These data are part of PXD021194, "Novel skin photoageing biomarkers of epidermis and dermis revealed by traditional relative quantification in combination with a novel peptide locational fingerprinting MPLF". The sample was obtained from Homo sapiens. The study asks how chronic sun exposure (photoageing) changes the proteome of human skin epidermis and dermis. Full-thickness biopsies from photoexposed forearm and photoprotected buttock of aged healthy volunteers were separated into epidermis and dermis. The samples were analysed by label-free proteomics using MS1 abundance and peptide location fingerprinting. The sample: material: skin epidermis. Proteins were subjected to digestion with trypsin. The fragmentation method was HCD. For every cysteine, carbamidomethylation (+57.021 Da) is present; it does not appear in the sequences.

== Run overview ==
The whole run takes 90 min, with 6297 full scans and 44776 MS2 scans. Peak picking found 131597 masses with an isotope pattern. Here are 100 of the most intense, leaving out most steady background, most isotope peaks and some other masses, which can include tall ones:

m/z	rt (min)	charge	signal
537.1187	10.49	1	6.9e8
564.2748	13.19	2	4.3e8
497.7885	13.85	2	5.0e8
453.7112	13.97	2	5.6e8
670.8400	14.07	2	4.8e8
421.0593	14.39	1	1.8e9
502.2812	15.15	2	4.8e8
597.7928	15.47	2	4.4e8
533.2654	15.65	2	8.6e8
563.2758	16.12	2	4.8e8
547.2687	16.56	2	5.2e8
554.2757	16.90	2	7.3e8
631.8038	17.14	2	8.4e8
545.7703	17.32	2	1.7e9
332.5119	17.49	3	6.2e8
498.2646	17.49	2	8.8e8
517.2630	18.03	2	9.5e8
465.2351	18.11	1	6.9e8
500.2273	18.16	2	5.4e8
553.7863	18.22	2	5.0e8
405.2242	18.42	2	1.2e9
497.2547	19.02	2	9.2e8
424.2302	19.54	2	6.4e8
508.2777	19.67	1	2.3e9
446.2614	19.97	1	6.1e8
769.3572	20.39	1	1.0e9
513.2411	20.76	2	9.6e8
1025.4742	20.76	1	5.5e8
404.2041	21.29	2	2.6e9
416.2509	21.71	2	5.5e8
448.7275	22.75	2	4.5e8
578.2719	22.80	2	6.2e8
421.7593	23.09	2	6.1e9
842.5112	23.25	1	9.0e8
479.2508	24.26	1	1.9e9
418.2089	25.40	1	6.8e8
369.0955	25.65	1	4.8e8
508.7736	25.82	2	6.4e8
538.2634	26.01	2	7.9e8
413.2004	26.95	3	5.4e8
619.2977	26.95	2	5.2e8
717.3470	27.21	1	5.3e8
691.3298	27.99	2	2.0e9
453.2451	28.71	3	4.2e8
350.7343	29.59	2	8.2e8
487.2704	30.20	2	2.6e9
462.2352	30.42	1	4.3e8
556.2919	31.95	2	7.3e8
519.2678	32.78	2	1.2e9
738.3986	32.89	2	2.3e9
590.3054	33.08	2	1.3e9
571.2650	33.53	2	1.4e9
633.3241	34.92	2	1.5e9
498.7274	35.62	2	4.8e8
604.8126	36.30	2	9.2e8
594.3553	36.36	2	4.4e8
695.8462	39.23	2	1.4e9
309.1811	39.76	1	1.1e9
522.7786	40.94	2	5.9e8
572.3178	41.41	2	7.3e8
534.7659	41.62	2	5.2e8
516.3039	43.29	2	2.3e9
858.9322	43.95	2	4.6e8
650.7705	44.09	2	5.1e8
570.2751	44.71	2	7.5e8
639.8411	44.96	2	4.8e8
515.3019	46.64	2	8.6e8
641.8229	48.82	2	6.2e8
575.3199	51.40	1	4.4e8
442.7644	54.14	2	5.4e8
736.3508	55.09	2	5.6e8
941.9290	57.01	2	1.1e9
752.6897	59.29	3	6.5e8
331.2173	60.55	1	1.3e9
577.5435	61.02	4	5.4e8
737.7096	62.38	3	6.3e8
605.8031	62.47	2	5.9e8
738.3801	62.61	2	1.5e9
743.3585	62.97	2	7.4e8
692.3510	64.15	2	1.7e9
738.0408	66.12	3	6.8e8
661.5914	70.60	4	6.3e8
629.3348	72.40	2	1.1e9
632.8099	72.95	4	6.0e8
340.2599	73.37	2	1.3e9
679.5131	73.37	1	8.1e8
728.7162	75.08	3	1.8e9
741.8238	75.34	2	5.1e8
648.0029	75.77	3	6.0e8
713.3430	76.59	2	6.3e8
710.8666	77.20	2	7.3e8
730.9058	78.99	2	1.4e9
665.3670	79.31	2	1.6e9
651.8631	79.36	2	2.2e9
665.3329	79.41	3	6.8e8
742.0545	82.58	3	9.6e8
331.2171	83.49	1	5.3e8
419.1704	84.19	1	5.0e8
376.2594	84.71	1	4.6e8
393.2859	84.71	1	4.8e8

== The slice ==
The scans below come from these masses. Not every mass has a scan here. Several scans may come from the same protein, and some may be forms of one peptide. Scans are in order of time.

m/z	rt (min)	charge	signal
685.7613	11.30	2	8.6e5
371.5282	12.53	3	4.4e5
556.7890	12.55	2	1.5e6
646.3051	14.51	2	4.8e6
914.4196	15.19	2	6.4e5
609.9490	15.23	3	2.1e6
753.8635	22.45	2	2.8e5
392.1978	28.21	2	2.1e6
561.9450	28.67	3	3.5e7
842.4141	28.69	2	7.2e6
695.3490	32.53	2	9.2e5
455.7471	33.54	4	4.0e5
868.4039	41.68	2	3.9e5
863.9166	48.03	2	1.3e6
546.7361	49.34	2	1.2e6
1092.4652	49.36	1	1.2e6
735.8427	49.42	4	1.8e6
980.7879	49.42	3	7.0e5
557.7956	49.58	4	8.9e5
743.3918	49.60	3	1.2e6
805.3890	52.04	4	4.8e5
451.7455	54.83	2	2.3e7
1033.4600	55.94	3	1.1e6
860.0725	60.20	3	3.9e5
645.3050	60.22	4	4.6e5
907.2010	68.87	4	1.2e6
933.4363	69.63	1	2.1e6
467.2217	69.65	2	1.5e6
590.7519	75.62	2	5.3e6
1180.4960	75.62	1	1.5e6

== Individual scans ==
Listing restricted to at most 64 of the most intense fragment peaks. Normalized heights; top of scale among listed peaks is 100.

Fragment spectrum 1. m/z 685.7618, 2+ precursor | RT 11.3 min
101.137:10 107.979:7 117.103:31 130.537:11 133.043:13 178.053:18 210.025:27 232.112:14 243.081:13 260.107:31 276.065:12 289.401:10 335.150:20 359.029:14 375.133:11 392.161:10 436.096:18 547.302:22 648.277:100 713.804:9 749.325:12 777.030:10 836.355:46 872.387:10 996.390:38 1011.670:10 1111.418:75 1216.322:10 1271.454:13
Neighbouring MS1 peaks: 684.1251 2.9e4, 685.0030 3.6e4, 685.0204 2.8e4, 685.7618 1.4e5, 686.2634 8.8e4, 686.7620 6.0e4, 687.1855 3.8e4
Best match: VCDCSTPSECR
How sure: 0.99
Interpreted peaks:
ion	m/z
imm(C(cam))	133.043
a2	232.112
b2	260.107
CD internal	276.065
y2	335.150
b3	375.133
CDC internal	436.096
y5	648.277
y6	749.325
y7	836.355
y8	996.390
y9	1111.418
y10	1271.454

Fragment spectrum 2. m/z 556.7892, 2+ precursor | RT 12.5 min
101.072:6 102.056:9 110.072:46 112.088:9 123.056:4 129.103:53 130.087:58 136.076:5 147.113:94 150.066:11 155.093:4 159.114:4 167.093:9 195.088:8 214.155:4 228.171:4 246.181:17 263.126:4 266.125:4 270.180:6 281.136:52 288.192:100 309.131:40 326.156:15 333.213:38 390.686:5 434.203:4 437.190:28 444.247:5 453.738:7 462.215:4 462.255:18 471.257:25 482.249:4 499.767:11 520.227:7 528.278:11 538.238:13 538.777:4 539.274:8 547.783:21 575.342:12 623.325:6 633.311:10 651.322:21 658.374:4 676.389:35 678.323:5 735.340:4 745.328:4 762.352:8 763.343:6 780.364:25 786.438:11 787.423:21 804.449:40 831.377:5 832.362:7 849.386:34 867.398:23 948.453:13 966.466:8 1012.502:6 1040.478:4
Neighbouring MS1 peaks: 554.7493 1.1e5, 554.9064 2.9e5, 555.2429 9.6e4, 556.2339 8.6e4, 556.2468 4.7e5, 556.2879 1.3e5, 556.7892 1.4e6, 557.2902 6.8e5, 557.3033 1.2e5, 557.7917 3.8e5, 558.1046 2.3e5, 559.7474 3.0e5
Best match: GGGHQTLESVK
How sure: 0.99
Interpreted peaks:
ion	m/z
imm(Q)	101.072
imm(E)	102.056
imm(H)	110.072
y1-H2O	129.103
y1-NH3	130.087
y1	147.113
GH-CO internal	167.093
GH internal	195.088
y2-H2O	228.171
y2	246.181
HQ internal	266.125
a4	281.136
b4	309.131
y3	333.213
b8 2+	390.686
b9 2+	434.203
b5	437.190
y4-H2O	444.247
y4	462.255
y8 2+	471.257
y9 2+	499.767
b6-H2O	520.227
y10 2+	528.278
b6	538.238
precursor-H2O 2+	547.783
y5	575.342
a7	623.325
b7-H2O	633.311
b7	651.322
y6-H2O	658.374
y6	676.389
b8-H2O	762.352
b8-NH3	763.343
b8	780.364
y7-H2O	786.438
y7-NH3	787.423
y7	804.449
b9-H2O	849.386
b9	867.398
b10-H2O	948.453
b10	966.466

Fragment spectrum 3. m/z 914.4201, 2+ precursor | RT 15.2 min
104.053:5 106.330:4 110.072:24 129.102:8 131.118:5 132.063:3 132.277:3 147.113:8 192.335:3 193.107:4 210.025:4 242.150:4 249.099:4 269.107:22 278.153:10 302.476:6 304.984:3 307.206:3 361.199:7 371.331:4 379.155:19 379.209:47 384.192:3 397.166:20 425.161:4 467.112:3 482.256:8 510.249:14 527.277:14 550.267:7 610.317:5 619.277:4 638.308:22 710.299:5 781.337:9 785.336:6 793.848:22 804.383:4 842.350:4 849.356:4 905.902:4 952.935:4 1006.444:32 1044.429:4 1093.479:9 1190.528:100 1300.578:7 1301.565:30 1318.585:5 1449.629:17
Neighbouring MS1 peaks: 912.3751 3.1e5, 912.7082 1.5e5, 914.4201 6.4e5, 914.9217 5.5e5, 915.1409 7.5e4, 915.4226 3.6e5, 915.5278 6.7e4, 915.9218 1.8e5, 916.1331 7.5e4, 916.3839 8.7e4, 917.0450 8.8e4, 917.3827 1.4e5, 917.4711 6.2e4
Best match: IQHMQPSPQACNSAMK
How sure: 0.99
Interpreted peaks:
ion	m/z
imm(M)	104.053
imm(H)	110.072
y1-H2O	129.102
y1	147.113
b2	242.150
HM internal	269.107
y2	278.153
b3-H2O	361.199
b3	379.209
QHM internal	397.166
a4	482.256
b4	510.249
y5	550.267
a5	610.317
b5	638.308
y6	710.299
y7	781.337
y14-NH3 2+	785.336
y14 2+	793.848
b7-H2O	804.383
y15-NH3 2+	849.356
precursor-NH3 2+	905.902
y9	1006.444
y10	1093.479
y11	1190.528
y12-H2O	1300.578
y12-NH3	1301.565
y12	1318.585
y13	1449.629

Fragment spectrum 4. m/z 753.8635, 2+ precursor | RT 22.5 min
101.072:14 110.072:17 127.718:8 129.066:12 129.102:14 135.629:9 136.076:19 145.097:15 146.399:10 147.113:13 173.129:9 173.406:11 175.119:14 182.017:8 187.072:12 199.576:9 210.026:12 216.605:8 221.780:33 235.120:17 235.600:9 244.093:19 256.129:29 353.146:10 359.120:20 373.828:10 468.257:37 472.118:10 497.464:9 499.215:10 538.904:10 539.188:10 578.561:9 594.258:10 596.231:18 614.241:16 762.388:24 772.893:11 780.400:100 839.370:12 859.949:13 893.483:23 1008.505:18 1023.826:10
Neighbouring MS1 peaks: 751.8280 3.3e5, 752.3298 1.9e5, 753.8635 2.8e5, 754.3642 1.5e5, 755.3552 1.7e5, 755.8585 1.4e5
Best match: (fo)-VQDQDLPNTPHSK
How sure: 0.85
Interpreted peaks:
ion	m/z
imm(Q)	101.072
imm(H)	110.072
y1-H2O	129.102
y1	147.113
PH internal	235.120
QD internal	244.093
b2	256.129
b3-H2O	353.146
DQD internal	359.120
y4	468.257
b4	499.215
b5-H2O	596.231
b5	614.241
y7-H2O	762.388
y7	780.400
y8	893.483
y9	1008.505

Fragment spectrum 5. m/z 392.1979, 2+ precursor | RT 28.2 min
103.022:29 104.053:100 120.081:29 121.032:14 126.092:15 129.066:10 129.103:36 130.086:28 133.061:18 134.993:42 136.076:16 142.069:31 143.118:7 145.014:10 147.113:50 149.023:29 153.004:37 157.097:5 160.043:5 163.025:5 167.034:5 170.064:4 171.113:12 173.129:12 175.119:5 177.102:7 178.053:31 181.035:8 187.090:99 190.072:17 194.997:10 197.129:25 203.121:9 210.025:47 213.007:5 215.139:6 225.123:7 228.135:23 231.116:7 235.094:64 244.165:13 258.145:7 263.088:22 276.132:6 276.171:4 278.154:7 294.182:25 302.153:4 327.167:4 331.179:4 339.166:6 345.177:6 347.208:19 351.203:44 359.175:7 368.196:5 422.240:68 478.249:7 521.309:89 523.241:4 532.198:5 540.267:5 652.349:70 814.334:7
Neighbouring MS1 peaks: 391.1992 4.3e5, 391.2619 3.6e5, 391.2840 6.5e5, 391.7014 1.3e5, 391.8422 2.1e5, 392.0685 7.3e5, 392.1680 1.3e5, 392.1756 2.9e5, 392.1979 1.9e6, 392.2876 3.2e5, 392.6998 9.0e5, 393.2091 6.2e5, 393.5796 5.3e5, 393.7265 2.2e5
Best match: MMVAGFK
How sure: 0.98
Interpreted peaks:
ion	m/z
imm(M)	104.053
imm(F)	120.081
AG internal	129.066
y1-H2O	129.103
y1-NH3	130.086
VA-CO internal	143.118
y1	147.113
VA internal	171.113
MV-CO internal	203.121
VAG internal	228.135
MV internal	231.116
a2	235.094
b2	263.088
AGF internal	276.132
y2-H2O	276.171
y2	294.182
MVA internal	302.153
y3	351.203
MVAG internal	359.175
y4	422.240
y5	521.309
y6	652.349

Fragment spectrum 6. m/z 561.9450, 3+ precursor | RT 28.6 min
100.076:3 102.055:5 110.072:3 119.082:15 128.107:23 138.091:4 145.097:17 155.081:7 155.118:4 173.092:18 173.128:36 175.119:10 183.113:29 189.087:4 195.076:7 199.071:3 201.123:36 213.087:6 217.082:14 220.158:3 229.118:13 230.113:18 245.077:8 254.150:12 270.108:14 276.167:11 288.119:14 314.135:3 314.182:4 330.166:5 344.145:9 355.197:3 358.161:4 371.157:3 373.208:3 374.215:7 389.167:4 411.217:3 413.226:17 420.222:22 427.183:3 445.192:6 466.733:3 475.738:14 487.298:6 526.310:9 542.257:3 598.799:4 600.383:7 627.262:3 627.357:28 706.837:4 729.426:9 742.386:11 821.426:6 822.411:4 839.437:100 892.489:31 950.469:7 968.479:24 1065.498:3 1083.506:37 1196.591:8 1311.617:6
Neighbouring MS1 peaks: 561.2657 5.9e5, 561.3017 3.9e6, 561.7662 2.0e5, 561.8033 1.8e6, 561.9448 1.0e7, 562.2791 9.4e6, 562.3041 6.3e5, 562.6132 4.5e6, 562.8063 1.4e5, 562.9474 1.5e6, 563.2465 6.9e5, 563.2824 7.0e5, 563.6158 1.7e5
Best match: VTATDLDEPDTLHTR
How sure: 0.99
Interpreted peaks:
ion	m/z
imm(E)	102.055
imm(H)	110.072
TA-CO internal	145.097
TA-H2O internal	155.081
TA internal	173.092
a2	173.128
y1	175.119
b2-H2O	183.113
TD-CO internal	189.087
TD-H2O internal	199.071
b2	201.123
PD internal	213.087
TD internal	217.082
DL internal	229.118
DE internal	245.077
b3-H2O	254.150
ATD-H2O internal	270.108
y2	276.167
ATD internal	288.119
PDT internal	314.135
y5 2+	314.182
TDL internal	330.166
DLD internal	344.145
b4-H2O	355.197
LDE internal	358.161
b4	373.208
TATD internal	389.167
y7-H2O 2+	411.217
y3	413.226
y7 2+	420.222
TDLD internal	445.192
y8-H2O 2+	475.738
y4	526.310
y9 2+	542.257
y10 2+	598.799
y5	627.357
y12 2+	706.837
y6	742.386
y7-H2O	821.426
y7-NH3	822.411
y7	839.437
y8-H2O	950.469
y8	968.479
y9-H2O	1065.498
y9	1083.506
y10	1196.591
y11	1311.617
Likely interfering peptide: TQYELIAQR, 2+, precursor 561.30. Ions: b2 230.113, y3 374.215, y4 487.298, y5 600.383, y6 729.426, y7 892.489

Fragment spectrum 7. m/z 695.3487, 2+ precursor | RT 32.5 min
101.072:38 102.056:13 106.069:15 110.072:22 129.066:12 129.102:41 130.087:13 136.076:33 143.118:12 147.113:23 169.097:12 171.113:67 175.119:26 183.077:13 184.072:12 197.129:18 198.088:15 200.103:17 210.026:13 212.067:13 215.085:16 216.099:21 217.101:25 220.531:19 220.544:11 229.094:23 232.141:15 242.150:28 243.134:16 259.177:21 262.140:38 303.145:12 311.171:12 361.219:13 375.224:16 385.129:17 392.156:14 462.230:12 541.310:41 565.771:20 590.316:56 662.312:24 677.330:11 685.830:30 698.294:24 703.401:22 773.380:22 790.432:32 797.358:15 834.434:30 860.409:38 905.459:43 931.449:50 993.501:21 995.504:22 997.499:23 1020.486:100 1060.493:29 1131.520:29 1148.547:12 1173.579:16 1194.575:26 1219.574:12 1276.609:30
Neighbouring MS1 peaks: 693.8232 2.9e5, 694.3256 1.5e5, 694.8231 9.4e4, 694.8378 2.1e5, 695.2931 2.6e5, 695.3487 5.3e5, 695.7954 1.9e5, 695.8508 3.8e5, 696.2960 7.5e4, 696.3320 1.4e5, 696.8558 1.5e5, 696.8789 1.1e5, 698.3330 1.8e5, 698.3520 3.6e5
Best match: LGAQDDSLSQIDK
How sure: 0.99
Interpreted peaks:
ion	m/z
imm(Q)	101.072
y1-H2O	129.102
y1-NH3	130.087
a2	143.118
y1	147.113
b2	171.113
b3	242.150
y2	262.140
y3	375.224
y10-H2O 2+	565.771
y5	590.316
y6	703.401
y7	790.432
y8	905.459
y9	1020.486
y10-NH3	1131.520
y10	1148.547
y11	1219.574
y12	1276.609

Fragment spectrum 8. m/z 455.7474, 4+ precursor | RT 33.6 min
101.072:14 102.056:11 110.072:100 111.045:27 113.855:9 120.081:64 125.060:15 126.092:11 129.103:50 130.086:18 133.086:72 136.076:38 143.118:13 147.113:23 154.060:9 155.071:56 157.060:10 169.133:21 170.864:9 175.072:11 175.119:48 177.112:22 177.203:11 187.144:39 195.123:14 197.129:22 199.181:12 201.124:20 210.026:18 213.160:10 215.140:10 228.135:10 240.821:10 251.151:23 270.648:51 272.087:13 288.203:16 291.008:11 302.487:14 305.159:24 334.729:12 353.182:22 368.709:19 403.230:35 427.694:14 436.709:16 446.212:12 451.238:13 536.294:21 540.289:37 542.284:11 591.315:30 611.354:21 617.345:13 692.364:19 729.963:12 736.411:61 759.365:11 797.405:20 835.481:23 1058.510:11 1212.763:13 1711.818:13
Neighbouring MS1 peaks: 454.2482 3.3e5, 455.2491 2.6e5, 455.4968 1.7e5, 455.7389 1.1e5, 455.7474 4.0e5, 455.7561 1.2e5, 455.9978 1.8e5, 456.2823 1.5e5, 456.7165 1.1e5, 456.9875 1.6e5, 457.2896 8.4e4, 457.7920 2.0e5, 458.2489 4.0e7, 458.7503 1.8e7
Best match: KDSQQFHLVPVHLDR as its M+1 isotope
How sure: 0.90
Interpreted peaks:
ion	m/z
imm(Q)	101.072
imm(H)	110.072
imm(F)	120.081
y1	175.119
y4 2+	270.648
y6 2+	368.709
y3	403.230
b7-NH3 2+	427.694
precursor-NH3 4+	451.238
y4	540.289
b9 2+	542.284
y6	736.411
y7	835.481

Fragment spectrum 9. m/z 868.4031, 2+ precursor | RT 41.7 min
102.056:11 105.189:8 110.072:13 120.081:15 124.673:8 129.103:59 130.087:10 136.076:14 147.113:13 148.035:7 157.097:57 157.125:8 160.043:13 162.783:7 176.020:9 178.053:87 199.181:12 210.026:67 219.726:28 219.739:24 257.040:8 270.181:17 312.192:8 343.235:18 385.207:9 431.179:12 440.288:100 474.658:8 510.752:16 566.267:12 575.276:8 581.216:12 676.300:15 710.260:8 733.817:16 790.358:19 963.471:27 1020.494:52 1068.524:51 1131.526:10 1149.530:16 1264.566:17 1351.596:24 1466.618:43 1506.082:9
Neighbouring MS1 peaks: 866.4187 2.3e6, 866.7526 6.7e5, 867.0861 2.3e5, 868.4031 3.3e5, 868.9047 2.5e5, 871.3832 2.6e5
Best match: (carb)-IIDSDEGPECHPPVK
How sure: 0.75
Interpreted peaks:
ion	m/z
imm(E)	102.056
imm(H)	110.072
a1	129.103
y1-NH3	130.087
y1	147.113
b1	157.097
b2	270.181
y3	343.235
b3	385.207
IDSD internal	431.179
y4	440.288
y9 2+	510.752
y10-H2O 2+	566.267
y10 2+	575.276
y12 2+	676.300
y13 2+	733.817
y14 2+	790.358
y8	963.471
y9	1020.494
y10-H2O	1131.526
y10	1149.530
y11	1264.566
y12	1351.596
y13	1466.618

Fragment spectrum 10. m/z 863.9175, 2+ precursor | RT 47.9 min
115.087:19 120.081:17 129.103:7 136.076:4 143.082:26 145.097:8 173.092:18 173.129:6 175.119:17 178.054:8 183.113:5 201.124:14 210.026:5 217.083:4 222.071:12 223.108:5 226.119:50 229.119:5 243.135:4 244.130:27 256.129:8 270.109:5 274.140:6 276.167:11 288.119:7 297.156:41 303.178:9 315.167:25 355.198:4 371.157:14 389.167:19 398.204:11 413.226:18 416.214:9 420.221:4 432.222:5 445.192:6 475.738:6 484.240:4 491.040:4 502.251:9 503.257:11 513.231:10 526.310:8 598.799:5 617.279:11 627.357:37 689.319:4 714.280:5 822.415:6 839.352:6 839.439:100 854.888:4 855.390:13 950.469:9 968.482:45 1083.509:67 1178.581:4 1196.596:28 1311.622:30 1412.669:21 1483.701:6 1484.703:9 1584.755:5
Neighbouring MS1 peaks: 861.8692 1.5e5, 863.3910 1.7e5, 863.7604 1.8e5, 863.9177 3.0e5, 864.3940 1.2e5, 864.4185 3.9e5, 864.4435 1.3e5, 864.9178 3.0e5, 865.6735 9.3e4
Against scan 6, this peptide measures about 43.01 Da heavier. The peaks in common include that scan's y5, y7, y7 2+, y8, y9, y10, y10 2+ and y11. Moved by the same mass: scan 6's b2 to 244.130, b4 to 416.214.
Best match: (carb)-VTATDLDEPDTLHTR
How sure: 0.90
Interpreted peaks:
ion	m/z
a1	115.087
b1	143.082
TA-CO internal	145.097
TA internal	173.092
y1	175.119
DL-CO internal	201.124
TD internal	217.083
b2-H2O	226.119
DL internal	229.119
b2	244.130
TAT-H2O internal	256.129
ATD-H2O internal	270.109
TAT internal	274.140
y2	276.167
ATD internal	288.119
b3-H2O	297.156
b3	315.167
TATD internal	389.167
b4-H2O	398.204
y3	413.226
b4	416.214
y7 2+	420.221
TDLD internal	445.192
y8-H2O 2+	475.738
b5-H2O	513.231
y4	526.310
y10 2+	598.799
y5	627.357
y7-NH3	822.415
y7	839.439
y8-H2O	950.469
y8	968.482
y9	1083.509
y10-H2O	1178.581
y10	1196.596
y11	1311.622
y12	1412.669
y13	1483.701
y13 isotope	1484.703
y14	1584.755

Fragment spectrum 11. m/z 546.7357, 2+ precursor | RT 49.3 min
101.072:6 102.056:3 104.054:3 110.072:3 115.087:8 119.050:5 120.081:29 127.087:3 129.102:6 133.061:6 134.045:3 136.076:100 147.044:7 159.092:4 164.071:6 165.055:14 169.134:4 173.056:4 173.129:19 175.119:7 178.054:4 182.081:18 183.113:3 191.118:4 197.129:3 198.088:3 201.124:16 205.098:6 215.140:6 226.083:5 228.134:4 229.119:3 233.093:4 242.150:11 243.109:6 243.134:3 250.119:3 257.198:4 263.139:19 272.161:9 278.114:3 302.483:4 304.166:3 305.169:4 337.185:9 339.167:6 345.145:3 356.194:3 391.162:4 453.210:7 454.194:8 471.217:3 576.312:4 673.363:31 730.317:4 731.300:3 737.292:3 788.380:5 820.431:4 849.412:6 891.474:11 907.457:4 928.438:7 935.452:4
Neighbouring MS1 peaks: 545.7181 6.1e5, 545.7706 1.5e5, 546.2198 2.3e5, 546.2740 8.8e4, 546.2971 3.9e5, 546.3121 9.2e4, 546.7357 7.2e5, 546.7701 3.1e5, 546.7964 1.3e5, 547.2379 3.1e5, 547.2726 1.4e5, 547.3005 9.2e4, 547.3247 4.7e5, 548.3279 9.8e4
Best match: QNLDYNYY
How sure: 0.99
Interpreted peaks:
ion	m/z
a1	101.072
imm(Y)	136.076
y1-H2O	164.071
y1	182.081
b2-NH3	226.083
b2	243.109
b3-NH3	339.167
y2	345.145
b3	356.194
b4-H2O	453.210
b4-NH3	454.194
b4	471.217
b6-H2O	730.317
b6-NH3	731.300

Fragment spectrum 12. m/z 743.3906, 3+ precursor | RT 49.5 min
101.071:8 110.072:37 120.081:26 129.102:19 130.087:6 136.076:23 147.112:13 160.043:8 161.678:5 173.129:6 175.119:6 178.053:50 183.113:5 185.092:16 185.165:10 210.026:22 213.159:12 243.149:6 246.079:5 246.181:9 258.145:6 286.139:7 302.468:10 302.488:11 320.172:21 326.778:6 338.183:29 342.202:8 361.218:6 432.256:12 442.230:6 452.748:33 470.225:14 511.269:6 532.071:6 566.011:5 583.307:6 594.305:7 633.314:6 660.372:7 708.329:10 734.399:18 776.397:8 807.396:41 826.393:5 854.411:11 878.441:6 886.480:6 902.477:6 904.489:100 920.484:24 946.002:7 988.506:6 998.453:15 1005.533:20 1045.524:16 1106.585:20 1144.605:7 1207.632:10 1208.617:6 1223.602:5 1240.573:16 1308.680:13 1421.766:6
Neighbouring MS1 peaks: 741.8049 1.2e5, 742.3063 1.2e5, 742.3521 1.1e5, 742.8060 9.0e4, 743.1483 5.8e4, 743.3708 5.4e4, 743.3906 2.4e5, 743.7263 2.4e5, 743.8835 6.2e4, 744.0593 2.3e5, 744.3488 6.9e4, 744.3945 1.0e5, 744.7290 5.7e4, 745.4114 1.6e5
Best match: SIHPDTGVITTTTPFLDREK
How sure: 0.99
Interpreted peaks:
ion	m/z
imm(H)	110.072
imm(F)	120.081
y1-H2O	129.102
y1-NH3	130.087
y1	147.112
a2	173.129
b2-H2O	183.113
VI-CO internal	185.165
VI internal	213.159
y2-H2O	258.145
b3-H2O	320.172
b3	338.183
y3	432.256
y7 2+	452.748
PDTGV internal	470.225
b10 2+	511.269
PDTGVI internal	583.307
y5	660.372
b7	708.329
b8	807.396
y7-H2O	886.480
b9-H2O	902.477
y7	904.489
b9	920.484
y17 2+	946.002
y8-NH3	988.506
y8	1005.533
y9	1106.585
y10	1207.632
y11	1308.680
y12	1421.766

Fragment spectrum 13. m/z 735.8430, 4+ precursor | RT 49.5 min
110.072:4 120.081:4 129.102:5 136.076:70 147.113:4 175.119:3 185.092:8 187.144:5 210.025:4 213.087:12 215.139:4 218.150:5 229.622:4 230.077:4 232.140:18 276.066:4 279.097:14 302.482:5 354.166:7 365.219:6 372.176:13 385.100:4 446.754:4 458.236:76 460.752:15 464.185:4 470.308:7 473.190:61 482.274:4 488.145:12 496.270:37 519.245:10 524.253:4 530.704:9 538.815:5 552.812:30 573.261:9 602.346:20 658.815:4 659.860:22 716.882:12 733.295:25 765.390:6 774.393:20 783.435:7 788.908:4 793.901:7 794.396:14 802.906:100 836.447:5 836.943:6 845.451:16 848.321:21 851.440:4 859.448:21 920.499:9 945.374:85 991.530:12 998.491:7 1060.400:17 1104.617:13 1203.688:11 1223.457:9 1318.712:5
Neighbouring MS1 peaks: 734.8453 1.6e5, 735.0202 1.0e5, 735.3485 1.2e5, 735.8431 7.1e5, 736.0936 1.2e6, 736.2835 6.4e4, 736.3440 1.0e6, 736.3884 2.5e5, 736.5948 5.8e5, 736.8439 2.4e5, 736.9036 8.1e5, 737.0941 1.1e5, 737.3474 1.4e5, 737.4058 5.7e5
Best match: TLVRPSEHALVDNDGLYDPDCDPEGR
How sure: 0.99
Interpreted peaks:
ion	m/z
imm(H)	110.072
imm(Y)	136.076
y1	175.119
PS internal	185.092
a2	187.144
DP internal	213.087
b2	215.139
y4 2+	229.622
DN internal	230.077
y2	232.140
DC internal	276.066
YD internal	279.097
y4	458.236
b8 2+	460.752
y8-H2O 2+	464.185
b4	470.308
y8 2+	473.190
DPDC internal	488.145
b9 2+	496.270
y9 2+	530.704
b10 2+	552.812
y5	573.261
b11 2+	602.346
b12 2+	659.860
b13 2+	716.882
y6	733.295
b14-H2O 2+	765.390
b14 2+	774.393
b7	783.435
b15-H2O 2+	793.901
b15-NH3 2+	794.396
b15 2+	802.906
y7	848.321
b16 2+	859.448
b8	920.499
y8	945.374
b9	991.530
b18 2+	998.491
y9	1060.400
b10	1104.617
b11	1203.688
y10	1223.457
b12	1318.712

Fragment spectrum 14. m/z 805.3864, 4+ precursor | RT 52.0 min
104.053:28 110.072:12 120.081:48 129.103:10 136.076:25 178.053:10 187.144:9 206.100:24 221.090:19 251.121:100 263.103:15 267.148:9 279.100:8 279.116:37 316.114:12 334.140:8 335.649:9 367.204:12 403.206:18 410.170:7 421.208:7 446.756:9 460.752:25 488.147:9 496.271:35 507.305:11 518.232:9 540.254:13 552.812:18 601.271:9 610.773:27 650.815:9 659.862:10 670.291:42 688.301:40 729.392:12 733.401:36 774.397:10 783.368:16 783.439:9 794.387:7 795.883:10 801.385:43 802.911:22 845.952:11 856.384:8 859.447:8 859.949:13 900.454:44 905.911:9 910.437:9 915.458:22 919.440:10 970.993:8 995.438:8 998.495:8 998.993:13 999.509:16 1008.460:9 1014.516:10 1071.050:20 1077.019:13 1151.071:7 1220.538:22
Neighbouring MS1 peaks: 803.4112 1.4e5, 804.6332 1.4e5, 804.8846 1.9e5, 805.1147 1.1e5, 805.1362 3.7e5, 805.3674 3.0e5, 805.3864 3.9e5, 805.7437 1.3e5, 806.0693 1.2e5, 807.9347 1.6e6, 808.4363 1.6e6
Best match: TLVRPSEHALVDNDGLYDPDCDPEGRFK as its M+3 isotope
How sure: 0.90
Interpreted peaks:
ion	m/z
imm(H)	110.072
imm(F)	120.081
y1-H2O	129.103
imm(Y)	136.076
a2	187.144
y6 2+	367.204
b8 2+	460.752
DPDC internal	488.147
b9 2+	496.271
y4	507.305
b10 2+	552.812
y10 2+	610.773
b12 2+	659.862
y6	733.401
b14 2+	774.397
b7	783.439
b15-NH3 2+	794.387
b15 2+	802.911
b16 2+	859.447
b16 2+ isotope	859.949
b18 2+	998.495
b18 2+ isotope	998.993
y8	1008.460
y10	1220.538

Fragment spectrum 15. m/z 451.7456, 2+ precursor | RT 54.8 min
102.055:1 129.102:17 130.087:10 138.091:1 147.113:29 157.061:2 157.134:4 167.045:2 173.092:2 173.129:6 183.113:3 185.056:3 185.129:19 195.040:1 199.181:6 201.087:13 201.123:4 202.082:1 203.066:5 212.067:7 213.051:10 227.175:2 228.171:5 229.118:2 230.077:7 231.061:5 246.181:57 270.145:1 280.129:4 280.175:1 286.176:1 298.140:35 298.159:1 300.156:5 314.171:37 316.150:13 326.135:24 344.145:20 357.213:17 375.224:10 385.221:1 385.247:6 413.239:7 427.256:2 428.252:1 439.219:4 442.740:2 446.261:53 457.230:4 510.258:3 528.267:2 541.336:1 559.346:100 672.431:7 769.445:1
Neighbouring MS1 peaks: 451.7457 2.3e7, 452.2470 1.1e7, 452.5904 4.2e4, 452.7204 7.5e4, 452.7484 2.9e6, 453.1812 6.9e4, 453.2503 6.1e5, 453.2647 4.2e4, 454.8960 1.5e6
Best match: (fo)-EVSLAEVK
How sure: 0.75
Interpreted peaks:
ion	m/z
imm(E)	102.055
y1-H2O	129.102
y1-NH3	130.087
y1	147.113
LA-CO internal	157.134
AE-CO internal	173.092
SL-CO internal	173.129
SL-H2O internal	183.113
LA internal	185.129
AE internal	201.087
SL internal	201.123
y2-H2O	228.171
a2	229.118
y2	246.181
y5 2+	280.175
AEV internal	300.156
LAE internal	314.171
a3	316.150
b3-H2O	326.135
b3	344.145
y3-H2O	357.213
y3	375.224
LAEV internal	413.239
y4-H2O	428.252
b4-H2O	439.219
precursor-H2O 2+	442.740
y4	446.261
b4	457.230
b5-H2O	510.258
b5	528.267
y5-H2O	541.336
y5	559.346

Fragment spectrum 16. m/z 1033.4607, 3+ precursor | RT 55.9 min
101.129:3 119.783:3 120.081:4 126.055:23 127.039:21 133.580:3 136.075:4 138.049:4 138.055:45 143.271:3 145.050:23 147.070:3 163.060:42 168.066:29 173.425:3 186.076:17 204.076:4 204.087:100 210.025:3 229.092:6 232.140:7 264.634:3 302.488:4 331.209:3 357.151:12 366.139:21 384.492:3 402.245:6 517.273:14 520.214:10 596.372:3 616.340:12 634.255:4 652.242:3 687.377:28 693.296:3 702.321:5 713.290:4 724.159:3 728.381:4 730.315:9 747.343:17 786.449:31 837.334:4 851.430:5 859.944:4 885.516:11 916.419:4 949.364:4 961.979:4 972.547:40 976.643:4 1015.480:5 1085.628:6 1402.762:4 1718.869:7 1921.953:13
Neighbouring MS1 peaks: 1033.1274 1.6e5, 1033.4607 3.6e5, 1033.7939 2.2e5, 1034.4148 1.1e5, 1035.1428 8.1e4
Best match: NNQYN(HexNAc2Hex6)ISVVAVDAVGR as its M+1 isotope
How sure: 0.90
Interpreted peaks:
ion	m/z
imm(Y)	136.075
HexNAc fragment oxonium	138.055
HexNAc-2H2O oxonium	168.066
HexNAc-H2O oxonium	186.076
HexNAc oxonium	204.087
b2	229.092
y2	232.140
y3	331.209
b3	357.151
HexHexNAc oxonium	366.139
y4	402.245
y5	517.273
b4	520.214
y6	616.340
b5	634.255
y7	687.377
b6-NH3	730.315
b6	747.343
y8	786.449
Y0 2+	859.944
y9	885.516
b8-NH3	916.419
y10	972.547
b9-NH3	1015.480
y11	1085.628
Y0	1718.869
Y1	1921.953

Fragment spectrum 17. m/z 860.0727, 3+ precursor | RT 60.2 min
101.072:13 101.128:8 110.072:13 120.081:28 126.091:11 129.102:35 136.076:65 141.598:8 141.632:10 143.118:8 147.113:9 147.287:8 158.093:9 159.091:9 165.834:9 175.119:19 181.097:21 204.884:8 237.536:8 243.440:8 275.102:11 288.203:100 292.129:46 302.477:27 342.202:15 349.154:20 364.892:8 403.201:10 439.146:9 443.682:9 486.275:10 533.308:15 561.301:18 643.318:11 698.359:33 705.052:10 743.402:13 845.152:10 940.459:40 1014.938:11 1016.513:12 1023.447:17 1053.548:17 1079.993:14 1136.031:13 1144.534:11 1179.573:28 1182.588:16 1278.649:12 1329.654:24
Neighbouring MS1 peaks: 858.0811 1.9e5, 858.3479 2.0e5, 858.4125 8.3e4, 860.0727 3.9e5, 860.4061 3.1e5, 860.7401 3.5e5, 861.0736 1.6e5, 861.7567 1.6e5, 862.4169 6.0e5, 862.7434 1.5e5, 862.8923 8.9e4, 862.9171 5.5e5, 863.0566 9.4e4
Best match: YQKLGDEDNWFEINQHTGDLR
How sure: 0.99
Interpreted peaks:
ion	m/z
imm(Q)	101.072
imm(H)	110.072
imm(F)	120.081
imm(Y)	136.076
y1-NH3	158.093
imm(W)	159.091
y1	175.119
b2-NH3	275.102
y2	288.203
b2	292.129
b3-NH3	403.201
b4	533.308
y5	561.301
y6	698.359
y8	940.459
y17-NH3 2+	1014.938
y17 2+	1023.447
y9	1053.548
y18 2+	1079.993
y10	1182.588
y11	1329.654

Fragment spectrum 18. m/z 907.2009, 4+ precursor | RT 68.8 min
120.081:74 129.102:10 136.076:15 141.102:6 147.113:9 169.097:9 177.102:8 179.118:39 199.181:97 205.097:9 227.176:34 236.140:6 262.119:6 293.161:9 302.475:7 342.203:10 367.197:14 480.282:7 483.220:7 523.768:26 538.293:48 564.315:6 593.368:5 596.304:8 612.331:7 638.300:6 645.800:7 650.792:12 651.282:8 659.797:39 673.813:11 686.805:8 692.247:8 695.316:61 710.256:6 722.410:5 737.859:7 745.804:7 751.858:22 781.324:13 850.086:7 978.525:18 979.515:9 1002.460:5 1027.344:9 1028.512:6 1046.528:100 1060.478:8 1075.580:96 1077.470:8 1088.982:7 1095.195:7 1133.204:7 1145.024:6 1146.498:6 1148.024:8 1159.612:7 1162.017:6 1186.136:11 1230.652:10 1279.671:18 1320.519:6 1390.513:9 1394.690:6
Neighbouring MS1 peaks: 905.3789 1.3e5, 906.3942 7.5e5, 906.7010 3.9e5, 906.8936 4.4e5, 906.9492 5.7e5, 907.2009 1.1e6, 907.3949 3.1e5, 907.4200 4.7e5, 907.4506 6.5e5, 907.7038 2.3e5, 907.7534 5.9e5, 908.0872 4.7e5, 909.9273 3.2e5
Best match: IIDSDEGPECHPPVKVIQSQDGFPAGQELLGYK as its M+2 isotope
How sure: 0.90
Interpreted peaks:
ion	m/z
imm(F)	120.081
y1-H2O	129.102
imm(Y)	136.076
PA-CO internal	141.102
y1	147.113
PA internal	169.097
GF-CO internal	177.102
a2	199.181
GF internal	205.097
b2	227.176
b3	342.203
y3	367.197
y4	480.282
PAGQE internal	483.220
y10 2+	538.293
y5	593.368
PAGQEL internal	596.304
y6	722.410
y9	978.525
y10	1075.580
y31 3+	1133.204
y22 2+	1186.136
y12	1279.671
y13	1394.690

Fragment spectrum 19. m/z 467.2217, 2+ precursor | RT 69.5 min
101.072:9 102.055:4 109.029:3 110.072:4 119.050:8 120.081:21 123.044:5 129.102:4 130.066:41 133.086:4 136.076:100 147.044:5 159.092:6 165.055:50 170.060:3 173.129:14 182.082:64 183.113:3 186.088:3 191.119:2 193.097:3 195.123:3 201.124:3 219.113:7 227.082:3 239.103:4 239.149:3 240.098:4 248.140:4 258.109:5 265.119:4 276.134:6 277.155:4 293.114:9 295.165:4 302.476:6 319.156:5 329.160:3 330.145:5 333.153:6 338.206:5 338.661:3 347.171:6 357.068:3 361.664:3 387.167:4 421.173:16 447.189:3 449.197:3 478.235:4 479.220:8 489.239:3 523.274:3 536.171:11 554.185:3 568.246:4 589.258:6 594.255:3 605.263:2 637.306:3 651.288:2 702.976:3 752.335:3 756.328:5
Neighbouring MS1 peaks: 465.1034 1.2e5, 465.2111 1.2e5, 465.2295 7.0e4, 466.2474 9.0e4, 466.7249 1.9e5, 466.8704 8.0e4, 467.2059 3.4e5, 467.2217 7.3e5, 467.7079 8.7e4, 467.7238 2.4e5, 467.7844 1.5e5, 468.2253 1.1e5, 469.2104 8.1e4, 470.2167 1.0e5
Best match: YEQFALY
How sure: 0.95
Interpreted peaks:
ion	m/z
imm(Q)	101.072
imm(E)	102.055
imm(F)	120.081
imm(Y)	136.076
y1	182.082
FA-CO internal	191.119
FA internal	219.113
EQ-H2O internal	240.098
QF-CO internal	248.140
EQ internal	258.109
a2	265.119
QF internal	276.134
y2-H2O	277.155
b2	293.114
y2	295.165
QFA internal	347.171
b3	421.173
b4	568.246

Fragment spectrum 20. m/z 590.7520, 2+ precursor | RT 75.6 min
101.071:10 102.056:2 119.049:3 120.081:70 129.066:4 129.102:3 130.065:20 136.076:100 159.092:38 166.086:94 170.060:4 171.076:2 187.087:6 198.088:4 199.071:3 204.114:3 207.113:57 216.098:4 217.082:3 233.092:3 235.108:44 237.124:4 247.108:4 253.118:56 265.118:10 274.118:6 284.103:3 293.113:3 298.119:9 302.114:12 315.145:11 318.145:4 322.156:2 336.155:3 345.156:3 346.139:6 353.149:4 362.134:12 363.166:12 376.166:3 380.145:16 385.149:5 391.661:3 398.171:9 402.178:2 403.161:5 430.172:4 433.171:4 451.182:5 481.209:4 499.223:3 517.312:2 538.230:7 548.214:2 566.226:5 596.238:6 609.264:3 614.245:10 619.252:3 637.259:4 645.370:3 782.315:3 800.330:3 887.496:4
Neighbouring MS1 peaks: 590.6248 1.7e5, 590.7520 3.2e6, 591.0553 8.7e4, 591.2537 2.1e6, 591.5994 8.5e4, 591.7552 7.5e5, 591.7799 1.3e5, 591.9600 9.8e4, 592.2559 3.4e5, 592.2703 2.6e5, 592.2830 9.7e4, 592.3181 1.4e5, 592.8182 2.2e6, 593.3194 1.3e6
Best match: YAYTDWQSF
How sure: 0.99
Interpreted peaks:
ion	m/z
imm(Q)	101.071
imm(F)	120.081
imm(Y)	136.076
imm(W)	159.092
y1	166.086
QS-H2O internal	198.088
TD-H2O internal	199.071
a2	207.113
QS internal	216.098
TD internal	217.082
b2	235.108
YT-CO internal	237.124
YT-H2O internal	247.108
y2	253.118
YT internal	265.118
DW-CO internal	274.118
DW internal	302.114
WQ internal	315.145
AYT-H2O internal	318.145
AYT internal	336.155
YTD-H2O internal	362.134
y3-H2O	363.166
YTD internal	380.145
TDW-H2O internal	385.149
b3	398.171
WQS internal	402.178
TDW internal	403.161
DWQ internal	430.172
AYTD internal	451.182
b4-H2O	481.209
b4	499.223
YTDW internal	566.226
b5-H2O	596.238
b5	614.245
b6-H2O	782.315
b6	800.330

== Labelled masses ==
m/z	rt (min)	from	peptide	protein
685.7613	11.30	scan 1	VCDCSTPSECR	DSC1
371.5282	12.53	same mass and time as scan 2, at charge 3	GGGHQTLESVK	DSC1
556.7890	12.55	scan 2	GGGHQTLESVK	DSC1
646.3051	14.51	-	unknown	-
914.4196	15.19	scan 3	IQHMQPSPQACNSAMK	RNASE7
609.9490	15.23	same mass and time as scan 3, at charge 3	IQHMQPSPQACNSAMK	RNASE7
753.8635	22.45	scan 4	(fo)-VQDQDLPNTPHSK	DSC1
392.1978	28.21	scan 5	MMVAGFK	HNRNPU
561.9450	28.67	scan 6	VTATDLDEPDTLHTR	DSC1
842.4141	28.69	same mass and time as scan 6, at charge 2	VTATDLDEPDTLHTR	DSC1
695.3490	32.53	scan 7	LGAQDDSLSQIDK	SERPINB7
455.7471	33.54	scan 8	KDSQQFHLVPVHLDR as its M+1 isotope	RNASE7
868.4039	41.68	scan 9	(carb)-IIDSDEGPECHPPVK (uncertain)	DSC1, if the peptide is right
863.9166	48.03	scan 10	(carb)-VTATDLDEPDTLHTR	DSC1
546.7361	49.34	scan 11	QNLDYNYY	DSC1
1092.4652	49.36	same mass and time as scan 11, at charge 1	QNLDYNYY	DSC1
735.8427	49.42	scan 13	TLVRPSEHALVDNDGLYDPDCDPEGR	TACSTD2
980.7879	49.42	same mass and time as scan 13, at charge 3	TLVRPSEHALVDNDGLYDPDCDPEGR	TACSTD2
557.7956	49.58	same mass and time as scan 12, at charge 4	SIHPDTGVITTTTPFLDREK	DSC1
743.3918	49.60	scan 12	SIHPDTGVITTTTPFLDREK	DSC1
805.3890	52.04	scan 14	TLVRPSEHALVDNDGLYDPDCDPEGRFK as its M+3 isotope	TACSTD2
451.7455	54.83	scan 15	(fo)-EVSLAEVK (uncertain)	-
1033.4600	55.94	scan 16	NNQYN(HexNAc2Hex6)ISVVAVDAVGR as its M+1 isotope	DSC1
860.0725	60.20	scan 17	YQKLGDEDNWFEINQHTGDLR	DSC1
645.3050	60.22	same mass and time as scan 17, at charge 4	YQKLGDEDNWFEINQHTGDLR	DSC1
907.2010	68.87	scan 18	IIDSDEGPECHPPVKVIQSQDGFPAGQELLGYK as its M+2 isotope	DSC1
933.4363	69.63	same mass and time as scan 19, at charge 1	YEQFALY	DSC1
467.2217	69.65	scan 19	YEQFALY	DSC1
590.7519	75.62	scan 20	YAYTDWQSF	DSC1
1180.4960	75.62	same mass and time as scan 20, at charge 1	YAYTDWQSF	DSC1

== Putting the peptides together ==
- Scans 1, 2, 4, 6, 10, 11, 12, 16, 17, 18, 19 and 20: 11 peptides of Desmocollin-1 (DSC1, Q08554). These scans cover residues 205-211, 264-278, 295-314, 377-389, 462-494, 508-528, 542-557, 635-642, 664-674, 794-804 and 814-822 of its 894 residues. Scan 9 may belong here too.
- Scans 3 and 8: 2 peptides of Ribonuclease 7 (RNASE7, Q9H1E1). These scans cover residues 41-56 and 140-154 of its 156 residues.
- Scans 13 and 14: 2 peptides of Tumor-associated calcium signal transducer 2 (TACSTD2, P09758). These scans cover residues 88-115 of its 323 residues.